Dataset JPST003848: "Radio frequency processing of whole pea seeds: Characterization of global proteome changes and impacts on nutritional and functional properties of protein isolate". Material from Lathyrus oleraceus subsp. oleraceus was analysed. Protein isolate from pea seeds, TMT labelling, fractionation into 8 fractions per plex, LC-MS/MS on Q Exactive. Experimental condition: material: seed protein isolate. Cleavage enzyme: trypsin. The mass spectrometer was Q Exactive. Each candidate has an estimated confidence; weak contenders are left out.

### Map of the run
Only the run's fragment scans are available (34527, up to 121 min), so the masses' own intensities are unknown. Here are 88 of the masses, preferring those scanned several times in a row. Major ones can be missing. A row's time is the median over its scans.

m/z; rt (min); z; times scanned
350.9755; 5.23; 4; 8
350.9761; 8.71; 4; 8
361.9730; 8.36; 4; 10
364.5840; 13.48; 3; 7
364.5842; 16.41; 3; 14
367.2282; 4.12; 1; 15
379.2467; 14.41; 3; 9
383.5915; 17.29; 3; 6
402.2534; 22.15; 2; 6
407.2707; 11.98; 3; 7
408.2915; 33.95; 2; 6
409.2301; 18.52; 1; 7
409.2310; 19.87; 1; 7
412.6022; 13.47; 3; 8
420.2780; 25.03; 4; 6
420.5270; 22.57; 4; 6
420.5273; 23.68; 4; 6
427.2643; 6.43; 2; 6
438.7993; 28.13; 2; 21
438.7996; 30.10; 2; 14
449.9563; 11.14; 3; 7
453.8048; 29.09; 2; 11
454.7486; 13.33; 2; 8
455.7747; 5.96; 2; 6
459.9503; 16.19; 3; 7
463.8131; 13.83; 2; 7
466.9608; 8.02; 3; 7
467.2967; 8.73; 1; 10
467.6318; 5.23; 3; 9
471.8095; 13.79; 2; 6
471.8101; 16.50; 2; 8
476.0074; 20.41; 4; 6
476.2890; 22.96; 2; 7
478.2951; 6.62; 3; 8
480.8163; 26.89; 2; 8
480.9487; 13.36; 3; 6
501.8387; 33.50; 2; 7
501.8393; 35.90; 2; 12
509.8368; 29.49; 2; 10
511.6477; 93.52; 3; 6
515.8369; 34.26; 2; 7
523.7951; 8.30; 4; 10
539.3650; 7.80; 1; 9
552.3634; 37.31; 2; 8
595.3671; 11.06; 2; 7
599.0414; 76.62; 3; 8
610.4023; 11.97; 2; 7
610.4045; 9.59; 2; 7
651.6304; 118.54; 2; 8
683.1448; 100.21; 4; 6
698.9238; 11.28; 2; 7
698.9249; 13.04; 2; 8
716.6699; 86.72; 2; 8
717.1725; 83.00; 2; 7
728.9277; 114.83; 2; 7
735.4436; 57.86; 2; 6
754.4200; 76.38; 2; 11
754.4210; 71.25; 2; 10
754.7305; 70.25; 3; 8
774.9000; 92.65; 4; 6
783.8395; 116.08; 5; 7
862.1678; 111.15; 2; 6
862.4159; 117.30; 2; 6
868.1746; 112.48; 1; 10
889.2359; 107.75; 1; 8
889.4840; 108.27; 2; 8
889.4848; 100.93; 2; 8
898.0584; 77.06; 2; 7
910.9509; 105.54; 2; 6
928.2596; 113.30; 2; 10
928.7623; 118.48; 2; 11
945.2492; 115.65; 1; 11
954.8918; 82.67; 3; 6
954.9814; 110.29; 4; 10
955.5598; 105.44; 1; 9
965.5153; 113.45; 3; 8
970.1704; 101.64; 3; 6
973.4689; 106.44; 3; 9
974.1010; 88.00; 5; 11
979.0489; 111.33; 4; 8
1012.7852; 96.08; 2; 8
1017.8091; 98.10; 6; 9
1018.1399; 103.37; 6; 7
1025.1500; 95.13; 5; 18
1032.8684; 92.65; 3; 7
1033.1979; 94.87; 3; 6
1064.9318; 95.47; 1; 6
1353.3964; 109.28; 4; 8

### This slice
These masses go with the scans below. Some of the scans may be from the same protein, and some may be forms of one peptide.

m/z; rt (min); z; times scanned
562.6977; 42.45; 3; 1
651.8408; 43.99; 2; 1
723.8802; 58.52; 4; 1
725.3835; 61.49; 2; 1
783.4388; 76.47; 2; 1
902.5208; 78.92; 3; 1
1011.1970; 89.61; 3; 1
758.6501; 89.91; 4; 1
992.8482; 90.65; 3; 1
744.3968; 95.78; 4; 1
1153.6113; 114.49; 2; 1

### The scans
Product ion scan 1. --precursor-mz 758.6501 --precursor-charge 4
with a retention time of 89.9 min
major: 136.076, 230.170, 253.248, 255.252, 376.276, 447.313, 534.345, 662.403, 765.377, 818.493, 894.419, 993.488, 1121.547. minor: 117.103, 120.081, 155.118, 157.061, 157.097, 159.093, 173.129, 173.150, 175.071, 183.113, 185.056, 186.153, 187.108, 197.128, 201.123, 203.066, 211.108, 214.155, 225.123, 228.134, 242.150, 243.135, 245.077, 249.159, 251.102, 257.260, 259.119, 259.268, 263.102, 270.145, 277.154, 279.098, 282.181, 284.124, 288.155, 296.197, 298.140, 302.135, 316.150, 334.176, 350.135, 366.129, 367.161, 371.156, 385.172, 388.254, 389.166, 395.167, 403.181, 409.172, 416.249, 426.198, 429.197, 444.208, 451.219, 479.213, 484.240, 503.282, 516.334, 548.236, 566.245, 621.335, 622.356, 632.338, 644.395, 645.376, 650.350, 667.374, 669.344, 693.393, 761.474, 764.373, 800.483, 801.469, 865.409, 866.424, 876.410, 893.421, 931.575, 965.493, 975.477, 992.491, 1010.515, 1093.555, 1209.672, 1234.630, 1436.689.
First choice: [TMT6plex]-WSFDEVQLSDVSLSDYIGVQSAK[TMT6plex], 99%
Peaks accounted for:
120.081,Imm-F
136.076,Imm-Y
157.097,internal-GV
159.093,Imm-W
173.129,internal-LS-CO
175.071,internal-SD-CO
183.113,internal-LS-H2O
185.056,internal-SD-H2O
187.108,internal-VS
201.123,internal-LS
203.066,internal-SD
214.155,internal-QL-CO
228.134,internal-VQ
230.170,whole tag
242.150,internal-QL
245.077,internal-DE
249.159,internal-YI-CO
251.102,internal-DY-CO
263.102,internal-FD
270.145,internal-SLS-H2O
277.154,internal-YI
279.098,internal-DY
284.124,internal-SDV-H2O
288.155,internal-SLS
298.140,internal-LSD-H2O
302.135,internal-SDV
316.150,internal-LSD
334.176,internal-YIG
350.135,internal-SFD
366.129,internal-SDY
376.276,y(1)
388.254,a(1)
389.166,internal-SDVS
403.181,internal-SLSD
416.249,b(1)
444.208,internal-QLSD
447.313,y(2)
479.213,internal-LSDY
503.282,b(2)
516.334,y(3)-H2O
534.345,y(3)
622.356,a(3)
632.338,b(3)-H2O
644.395,y(4)-H2O
645.376,y(4)-NH3
650.350,b(3)
662.403,y(4)
761.474,y(5)
765.377,b(4)
800.483,y(6)-H2O
801.469,y(6)-NH3
818.493,y(6)
866.424,a(5)
876.410,b(5)-H2O
894.419,b(5)
931.575,y(7)
965.493,a(6)
975.477,b(6)-H2O
993.488,b(6)
1093.555,a(7)
1121.547,b(7)
1209.672,y(9)
1234.630,b(8)
1436.689,b(10)

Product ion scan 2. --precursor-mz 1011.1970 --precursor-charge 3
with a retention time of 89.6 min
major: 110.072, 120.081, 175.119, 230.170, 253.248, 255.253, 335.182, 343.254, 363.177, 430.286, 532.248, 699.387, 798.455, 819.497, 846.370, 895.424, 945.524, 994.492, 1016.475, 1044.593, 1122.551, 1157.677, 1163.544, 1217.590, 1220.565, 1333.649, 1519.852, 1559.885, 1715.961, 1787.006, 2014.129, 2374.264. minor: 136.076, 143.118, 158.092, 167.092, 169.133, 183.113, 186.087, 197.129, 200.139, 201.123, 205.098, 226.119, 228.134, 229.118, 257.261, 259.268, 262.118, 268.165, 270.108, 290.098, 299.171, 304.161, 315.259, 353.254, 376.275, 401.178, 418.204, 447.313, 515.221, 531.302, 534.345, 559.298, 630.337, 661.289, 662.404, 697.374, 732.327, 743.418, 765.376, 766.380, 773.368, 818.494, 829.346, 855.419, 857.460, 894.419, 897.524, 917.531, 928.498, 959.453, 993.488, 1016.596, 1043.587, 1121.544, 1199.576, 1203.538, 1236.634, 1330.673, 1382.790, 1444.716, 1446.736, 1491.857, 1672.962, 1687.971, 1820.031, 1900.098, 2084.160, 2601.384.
The same neutral mass as scan 1, at another charge and at about the same time. Shared peaks include scan 1's b(5), b(6), b(7), y(1), y(2), y(3), y(4) and y(6).
First choice: [TMT6plex]-WSFDEVQLSDVSLSDYIGVQSAK[TMT6plex], 90%
Peaks accounted for:
120.081,Imm-F
136.076,Imm-Y
230.170,whole tag
376.275,y(1)
430.286,y(2)-NH3
447.313,y(2)
534.345,y(3)
662.404,y(4)
765.376,b(4)
818.494,y(6)
894.419,b(5)
993.488,b(6)
1121.544,b(7)

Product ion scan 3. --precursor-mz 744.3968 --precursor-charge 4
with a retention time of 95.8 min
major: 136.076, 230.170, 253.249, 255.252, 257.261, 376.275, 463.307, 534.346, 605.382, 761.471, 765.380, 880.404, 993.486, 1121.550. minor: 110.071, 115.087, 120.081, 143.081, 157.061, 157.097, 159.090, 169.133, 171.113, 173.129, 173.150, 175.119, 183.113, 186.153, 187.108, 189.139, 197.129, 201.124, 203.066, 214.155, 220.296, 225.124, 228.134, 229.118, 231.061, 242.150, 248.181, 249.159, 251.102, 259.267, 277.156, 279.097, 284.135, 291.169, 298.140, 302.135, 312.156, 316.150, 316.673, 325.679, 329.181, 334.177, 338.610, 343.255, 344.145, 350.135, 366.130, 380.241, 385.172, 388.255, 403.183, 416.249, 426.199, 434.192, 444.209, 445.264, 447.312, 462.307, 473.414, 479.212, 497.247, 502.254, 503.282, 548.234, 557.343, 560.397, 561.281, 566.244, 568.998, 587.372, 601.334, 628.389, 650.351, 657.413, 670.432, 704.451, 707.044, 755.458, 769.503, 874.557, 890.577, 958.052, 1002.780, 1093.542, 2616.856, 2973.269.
First choice: [TMT6plex]-WSFDDIQLSDVSLSDYIGVAASK[TMT6plex], 90%
Peaks accounted for:
115.087,internal-AA-CO
120.081,Imm-F
136.076,Imm-Y
143.081,internal-AA
157.097,internal-GV
159.090,Imm-W
171.113,internal-IG
173.129,internal-LS-CO
183.113,internal-LS-H2O
187.108,internal-VS
201.124,internal-LS
203.066,internal-SD
214.155,internal-IQ-CO
228.134,internal-GVA
229.118,internal-DI
230.170,whole tag
231.061,internal-DD
242.150,internal-IQ
249.159,internal-YI-CO
251.102,internal-DY-CO
277.156,internal-YI
279.097,internal-DY
298.140,internal-LSD-H2O
302.135,internal-SDV
316.150,internal-LSD
329.181,internal-QLS
334.177,internal-YIG
344.145,internal-DDI
350.135,internal-SFD
366.130,internal-SDY
376.275,y(1)
388.255,a(1)
403.183,internal-SLSD
416.249,b(1)
444.209,internal-QLSD
463.307,y(2)
479.212,internal-LSDY
503.282,b(2)
534.346,y(3)
587.372,y(4)-H2O
605.382,y(4)
650.351,b(3)
704.451,y(5)
761.471,y(6)
765.380,b(4)
874.557,y(7)
880.404,b(5)
993.486,b(6)
1121.550,b(7)

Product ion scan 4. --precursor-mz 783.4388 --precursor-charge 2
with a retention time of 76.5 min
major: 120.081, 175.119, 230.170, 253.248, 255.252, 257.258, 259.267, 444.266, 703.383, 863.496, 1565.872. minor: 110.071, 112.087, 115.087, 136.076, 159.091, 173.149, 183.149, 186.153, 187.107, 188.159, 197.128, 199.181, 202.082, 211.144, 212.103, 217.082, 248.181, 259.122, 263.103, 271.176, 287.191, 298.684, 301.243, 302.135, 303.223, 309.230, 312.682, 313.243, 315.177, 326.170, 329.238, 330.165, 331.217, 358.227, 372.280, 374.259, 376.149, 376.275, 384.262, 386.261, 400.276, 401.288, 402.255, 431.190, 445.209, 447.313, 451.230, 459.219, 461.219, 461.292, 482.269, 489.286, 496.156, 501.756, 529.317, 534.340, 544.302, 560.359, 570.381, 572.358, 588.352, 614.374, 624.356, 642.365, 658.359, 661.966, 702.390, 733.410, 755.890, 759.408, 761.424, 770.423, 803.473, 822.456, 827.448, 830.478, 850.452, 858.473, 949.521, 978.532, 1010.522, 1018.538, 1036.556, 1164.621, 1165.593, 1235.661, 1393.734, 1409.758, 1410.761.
First choice: [TMT6plex]-TASVDFVSELLR, 99%
Peaks accounted for:
112.087,Imm-R-NH3
120.081,Imm-F
175.119,y(1)
230.170,whole tag
271.176,y(2)-NH3
302.135,internal-SVD
303.223,a(1)
330.165,internal-SEL
331.217,b(1)
374.259,a(2)
384.262,y(3)-NH3
401.288,y(3)
402.255,b(2)
461.292,a(3)
489.286,b(3)
560.359,a(4)
588.352,b(4)
703.383,b(5)
822.456,a(6)
850.452,b(6)
863.496,y(7)
949.521,b(7)
978.532,y(8)
1018.538,b(8)-H2O
1036.556,b(8)
1164.621,y(10)
1165.593,b(9)
1235.661,y(11)
1565.872,precursor

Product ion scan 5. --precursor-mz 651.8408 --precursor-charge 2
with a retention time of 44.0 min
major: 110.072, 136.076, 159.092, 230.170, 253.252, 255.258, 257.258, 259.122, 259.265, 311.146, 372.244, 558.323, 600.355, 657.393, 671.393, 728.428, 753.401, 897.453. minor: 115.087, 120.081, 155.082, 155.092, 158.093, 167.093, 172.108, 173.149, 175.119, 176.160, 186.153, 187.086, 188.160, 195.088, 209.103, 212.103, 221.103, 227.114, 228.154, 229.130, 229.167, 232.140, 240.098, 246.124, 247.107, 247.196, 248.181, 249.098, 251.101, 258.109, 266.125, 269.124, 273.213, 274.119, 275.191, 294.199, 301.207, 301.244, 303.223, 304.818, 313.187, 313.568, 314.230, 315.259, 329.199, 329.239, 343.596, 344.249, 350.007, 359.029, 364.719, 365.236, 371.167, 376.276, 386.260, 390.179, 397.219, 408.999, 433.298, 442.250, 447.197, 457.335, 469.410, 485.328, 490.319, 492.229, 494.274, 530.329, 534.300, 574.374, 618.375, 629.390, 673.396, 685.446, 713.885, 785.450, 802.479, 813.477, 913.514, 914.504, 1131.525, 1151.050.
First choice: [TMT6plex]-AAWVAGQYAH, 99%
Peaks accounted for:
110.072,Imm-H
136.076,Imm-Y
159.092,Imm-W
209.103,y(2)-H2O
227.114,y(2)
230.170,whole tag
273.213,a(1)
301.207,b(1)
344.249,a(2)
372.244,b(2)
390.179,y(3)
530.329,a(3)
558.323,b(3)
657.393,b(4)
728.428,b(5)
785.450,b(6)
913.514,b(7)

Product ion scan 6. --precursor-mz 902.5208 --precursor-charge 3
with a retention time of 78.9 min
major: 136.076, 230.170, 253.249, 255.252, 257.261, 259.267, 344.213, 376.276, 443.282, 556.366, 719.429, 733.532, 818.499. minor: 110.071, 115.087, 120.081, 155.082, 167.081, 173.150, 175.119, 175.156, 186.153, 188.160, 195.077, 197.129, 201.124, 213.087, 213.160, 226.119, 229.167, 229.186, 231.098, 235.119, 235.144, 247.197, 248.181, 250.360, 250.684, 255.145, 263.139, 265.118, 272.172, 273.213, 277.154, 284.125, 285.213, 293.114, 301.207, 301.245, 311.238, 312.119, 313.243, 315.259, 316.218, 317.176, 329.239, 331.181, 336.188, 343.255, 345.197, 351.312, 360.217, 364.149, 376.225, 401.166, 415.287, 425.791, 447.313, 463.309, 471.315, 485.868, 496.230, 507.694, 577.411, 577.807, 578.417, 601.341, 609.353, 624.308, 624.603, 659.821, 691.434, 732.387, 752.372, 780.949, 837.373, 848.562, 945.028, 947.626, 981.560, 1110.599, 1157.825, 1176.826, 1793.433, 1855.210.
First choice: [TMT6plex]-NVLYVYEAETFSLVDK[TMT6plex]K[TMT6plex], 99%
Peaks accounted for:
120.081,Imm-F
136.076,Imm-Y
230.170,whole tag
316.218,a(1)
344.213,b(1)
364.149,internal-YEA
376.225,internal-VLY
376.276,y(1)
415.287,a(2)
443.282,b(2)
556.366,b(3)
691.434,a(4)
719.429,b(4)
733.532,y(2)
818.499,b(5)
848.562,y(3)
947.626,y(4)
981.560,b(6)
1110.599,b(7)

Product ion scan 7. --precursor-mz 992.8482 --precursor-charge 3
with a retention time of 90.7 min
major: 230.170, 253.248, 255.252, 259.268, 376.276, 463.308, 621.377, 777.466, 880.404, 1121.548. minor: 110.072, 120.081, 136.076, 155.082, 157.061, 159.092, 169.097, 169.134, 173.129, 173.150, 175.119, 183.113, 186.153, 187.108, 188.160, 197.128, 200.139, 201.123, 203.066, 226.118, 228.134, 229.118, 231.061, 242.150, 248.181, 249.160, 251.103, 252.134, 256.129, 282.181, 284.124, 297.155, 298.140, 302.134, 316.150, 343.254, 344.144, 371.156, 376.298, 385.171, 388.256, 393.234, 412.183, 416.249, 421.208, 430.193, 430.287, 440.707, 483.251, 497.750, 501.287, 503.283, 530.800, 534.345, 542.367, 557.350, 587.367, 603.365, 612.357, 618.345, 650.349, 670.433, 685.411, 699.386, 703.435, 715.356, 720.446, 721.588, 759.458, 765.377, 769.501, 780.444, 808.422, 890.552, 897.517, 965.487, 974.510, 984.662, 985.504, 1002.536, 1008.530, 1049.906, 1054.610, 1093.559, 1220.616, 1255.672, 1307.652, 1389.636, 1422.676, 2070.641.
First choice: [TMT6plex]-WSFDDIQVSDVSLSDYIGVSASK[TMT6plex], 99%
Peaks accounted for:
120.081,Imm-F
136.076,Imm-Y
159.092,Imm-W
169.097,internal-VS-H2O
173.129,internal-SL-CO
183.113,internal-SL-H2O
187.108,internal-VS
200.139,internal-QV-CO
201.123,internal-SL
203.066,internal-SD
228.134,internal-QV
229.118,internal-DI
230.170,whole tag
231.061,internal-DD
242.150,internal-IQ
284.124,internal-VSD-H2O
298.140,internal-LSD-H2O
302.134,internal-VSD
316.150,internal-LSD
344.144,internal-DDI
376.276,y(1)
388.256,a(1)
416.249,b(1)
430.193,internal-QVSD
463.308,y(2)
503.283,b(2)
534.345,y(3)
603.365,y(4)-H2O
621.377,y(4)
650.349,b(3)
720.446,y(5)
759.458,y(6)-H2O
765.377,b(4)
777.466,y(6)
880.404,b(5)
890.552,y(7)
1093.559,a(7)
1121.548,b(7)
1220.616,b(8)
1255.672,y(10)
1307.652,b(9)
1422.676,b(10)

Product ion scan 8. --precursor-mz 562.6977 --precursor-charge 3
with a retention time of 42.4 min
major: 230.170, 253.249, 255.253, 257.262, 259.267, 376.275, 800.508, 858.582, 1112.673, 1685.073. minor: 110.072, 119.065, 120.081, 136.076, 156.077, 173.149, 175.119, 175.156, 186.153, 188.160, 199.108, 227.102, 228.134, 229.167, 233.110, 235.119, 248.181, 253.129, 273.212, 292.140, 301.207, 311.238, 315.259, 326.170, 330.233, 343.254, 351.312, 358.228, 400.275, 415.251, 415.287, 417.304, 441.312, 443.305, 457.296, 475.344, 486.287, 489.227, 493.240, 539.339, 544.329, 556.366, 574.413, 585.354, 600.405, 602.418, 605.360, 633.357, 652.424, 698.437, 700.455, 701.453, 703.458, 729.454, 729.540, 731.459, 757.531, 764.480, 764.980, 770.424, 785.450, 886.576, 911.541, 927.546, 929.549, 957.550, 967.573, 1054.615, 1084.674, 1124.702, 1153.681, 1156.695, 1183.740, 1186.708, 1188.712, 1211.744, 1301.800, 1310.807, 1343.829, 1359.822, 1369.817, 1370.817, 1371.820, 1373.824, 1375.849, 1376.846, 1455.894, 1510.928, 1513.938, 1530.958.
First choice: [TMT6plex]-IGK[TMT6plex]EPEVVK[TMT6plex], 99%
Peaks accounted for:
230.170,whole tag
315.259,a(1)
343.254,b(1)
376.275,y(1)
400.275,b(2)
475.344,y(2)
574.413,y(3)
703.458,y(4)
729.540,a(3)
757.531,b(3)
800.508,y(5)
858.582,a(4)
886.576,b(4)
911.541,y(6)-H2O
929.549,y(6)
1084.674,a(6)
1112.673,b(6)
1183.740,a(7)
1211.744,b(7)
1310.807,b(8)
1343.829,y(8)

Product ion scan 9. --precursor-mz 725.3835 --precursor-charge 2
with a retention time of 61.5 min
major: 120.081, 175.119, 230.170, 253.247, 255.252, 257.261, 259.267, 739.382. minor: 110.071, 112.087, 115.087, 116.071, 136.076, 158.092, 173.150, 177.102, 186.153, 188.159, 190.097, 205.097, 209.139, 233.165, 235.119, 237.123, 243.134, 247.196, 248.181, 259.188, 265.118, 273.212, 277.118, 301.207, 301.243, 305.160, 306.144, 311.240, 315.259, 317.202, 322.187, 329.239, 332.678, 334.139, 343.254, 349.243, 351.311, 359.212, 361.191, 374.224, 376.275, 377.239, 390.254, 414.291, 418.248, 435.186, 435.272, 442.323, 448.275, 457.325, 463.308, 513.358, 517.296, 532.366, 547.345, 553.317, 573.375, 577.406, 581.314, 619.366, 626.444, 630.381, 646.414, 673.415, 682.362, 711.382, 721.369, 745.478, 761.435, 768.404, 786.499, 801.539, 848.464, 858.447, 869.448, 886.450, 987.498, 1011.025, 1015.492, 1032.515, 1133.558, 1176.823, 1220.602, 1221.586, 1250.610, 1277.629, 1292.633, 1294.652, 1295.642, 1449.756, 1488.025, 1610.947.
First choice: [TMT6plex]-STYTGFELFR, 99%
Peaks accounted for:
112.087,Imm-R-NH3
120.081,Imm-F
136.076,Imm-Y
158.092,y(1)-NH3
175.119,y(1)
230.170,whole tag
305.160,y(2)-NH3
306.144,internal-TGF
317.202,b(1)
322.187,y(2)
334.139,internal-GFE
390.254,a(2)
418.248,b(2)
435.186,internal-TGFE
435.272,y(3)
553.317,a(3)
581.314,b(3)
682.362,b(4)
711.382,y(5)
721.369,b(5)-H2O
739.382,b(5)
768.404,y(6)
869.448,y(7)
886.450,b(6)
987.498,a(7)
1015.492,b(7)
1032.515,y(8)
1133.558,y(9)
1449.756,precursor

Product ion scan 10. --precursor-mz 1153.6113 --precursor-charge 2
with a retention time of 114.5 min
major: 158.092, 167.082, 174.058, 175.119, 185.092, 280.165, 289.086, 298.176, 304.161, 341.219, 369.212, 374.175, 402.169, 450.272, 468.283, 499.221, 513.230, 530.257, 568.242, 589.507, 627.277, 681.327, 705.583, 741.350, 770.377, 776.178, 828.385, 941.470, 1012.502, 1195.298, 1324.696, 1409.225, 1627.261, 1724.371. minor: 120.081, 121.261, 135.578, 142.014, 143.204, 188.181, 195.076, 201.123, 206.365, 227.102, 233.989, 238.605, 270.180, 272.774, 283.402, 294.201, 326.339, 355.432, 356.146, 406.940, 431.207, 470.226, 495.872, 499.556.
First choice: [Acetyl]-MDLPSLAVILQAALSPNPEER, 99%
Peaks accounted for:
158.092,y(1)-NH3
167.082,internal-PS-H2O
174.058,b(1)
175.119,y(1)
185.092,internal-PS
201.123,internal-SL
227.102,internal-PE
280.165,internal-LPS-H2O
289.086,b(2)
298.176,internal-LPS
304.161,y(2)
356.146,internal-PEE
369.212,internal-PSLA
374.175,a(3)
402.169,b(3)
468.283,internal-PSLAV
499.221,b(4)
513.230,y(4)-NH3
530.257,y(4)
568.242,b(5)-H2O
627.277,y(5)-NH3
681.327,b(6)-H2O
741.350,y(6)
770.377,b(7)
828.385,y(7)
941.470,y(8)
1012.502,y(9)
1324.696,y(12)

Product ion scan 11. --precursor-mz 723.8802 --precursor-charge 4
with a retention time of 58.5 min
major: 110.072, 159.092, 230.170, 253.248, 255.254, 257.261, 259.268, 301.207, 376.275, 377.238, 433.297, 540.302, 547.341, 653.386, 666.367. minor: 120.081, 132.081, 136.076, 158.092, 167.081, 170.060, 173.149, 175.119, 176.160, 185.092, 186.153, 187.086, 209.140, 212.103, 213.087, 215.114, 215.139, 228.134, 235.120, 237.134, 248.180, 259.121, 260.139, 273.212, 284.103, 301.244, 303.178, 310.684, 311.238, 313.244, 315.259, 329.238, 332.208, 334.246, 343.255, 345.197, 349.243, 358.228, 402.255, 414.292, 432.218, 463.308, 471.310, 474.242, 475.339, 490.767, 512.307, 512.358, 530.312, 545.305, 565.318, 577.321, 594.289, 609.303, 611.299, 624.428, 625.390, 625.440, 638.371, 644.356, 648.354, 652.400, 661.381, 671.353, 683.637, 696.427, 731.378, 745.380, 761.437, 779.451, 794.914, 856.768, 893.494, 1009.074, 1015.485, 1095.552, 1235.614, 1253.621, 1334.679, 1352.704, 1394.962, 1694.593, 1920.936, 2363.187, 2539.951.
First choice: [TMT6plex]-ATYTLNSDGTVHVLNETWNNGK[TMT6plex], 99%
Peaks accounted for:
110.072,Imm-H
136.076,Imm-Y
159.092,Imm-W
230.170,whole tag
273.212,a(1)
301.207,b(1)
376.275,y(1)
402.255,b(2)
433.297,y(2)
530.312,y(3)-NH3
547.341,y(3)
565.318,b(3)
638.371,a(4)
644.356,y(4)-NH3
648.354,b(4)-H2O
661.381,y(4)
666.367,b(4)
745.380,b(12)++
761.437,b(5)-H2O
779.451,b(5)
794.914,b(13)++
893.494,b(6)
1095.552,b(8)
1235.614,b(10)-H2O
1253.621,b(10)
1334.679,b(11)-H2O

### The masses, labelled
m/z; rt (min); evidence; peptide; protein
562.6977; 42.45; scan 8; [TMT6plex]-IGK[TMT6plex]EPEVVK[TMT6plex]; Lipocalin/cytosolic fatty-acid binding domain-containing protein (A0A9D4X6Z1)
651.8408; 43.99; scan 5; [TMT6plex]-AAWVAGQYAH; Secondary alcohol dehydrogenase (SADH2) (A0A9D5B2S5)
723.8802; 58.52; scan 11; [TMT6plex]-ATYTLNSDGTVHVLNETWNNGK[TMT6plex]; Lipocalin/cytosolic fatty-acid binding domain-containing protein (A0A9D4X6Z1)
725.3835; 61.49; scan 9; [TMT6plex]-STYTGFELFR; Eukaryotic translation initiation factor 3 subunit B (A0A9D4WLU4)
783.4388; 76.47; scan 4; [TMT6plex]-TASVDFVSELLR; a variant or close relative of Secondary alcohol dehydrogenase (SADH2) (A0A9D5B2S5)
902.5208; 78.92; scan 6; [TMT6plex]-NVLYVYEAETFSLVDK[TMT6plex]K[TMT6plex]; Eukaryotic translation initiation factor 3 subunit B (A0A9D4WLU4)
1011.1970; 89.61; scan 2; [TMT6plex]-WSFDEVQLSDVSLSDYIGVQSAK[TMT6plex]; Ribosomal protein S5 (A0A9D4XU33)
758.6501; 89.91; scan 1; [TMT6plex]-WSFDEVQLSDVSLSDYIGVQSAK[TMT6plex]; Ribosomal protein S5 (A0A9D4XU33)
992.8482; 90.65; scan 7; [TMT6plex]-WSFDDIQVSDVSLSDYIGVSASK[TMT6plex]; a variant or close relative of Ribosomal protein S5 (A0A9D4XU33)
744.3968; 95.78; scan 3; [TMT6plex]-WSFDDIQLSDVSLSDYIGVAASK[TMT6plex]; a variant or close relative of Ribosomal protein S5 (A0A9D4XU33)
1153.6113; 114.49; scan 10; [Acetyl]-MDLPSLAVILQAALSPNPEER; Secondary alcohol dehydrogenase (SADH2) (A0A9D5B2S5)

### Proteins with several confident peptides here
- Scans 1, 2, 3 and 7: 3 peptides of Ribosomal protein S5 (KIW84_031092, A0A9D4XU33) or of its close relatives.
- Scans 4, 5 and 10: 3 peptides of Secondary alcohol dehydrogenase (SADH2) (KIW84_035731, A0A9D5B2S5) or of its close relatives.
- Scans 6 and 9: 2 peptides of Eukaryotic translation initiation factor 3 subunit B (KIW84_051174, A0A9D4WLU4). These scans cover residues 341-357 and 438-447 of its 719 residues.
- Scans 8 and 11: 2 peptides of Lipocalin/cytosolic fatty-acid binding domain-containing protein (KIW84_040232, A0A9D4X6Z1). These scans cover residues 5-13 and 44-65 of its 170 residues.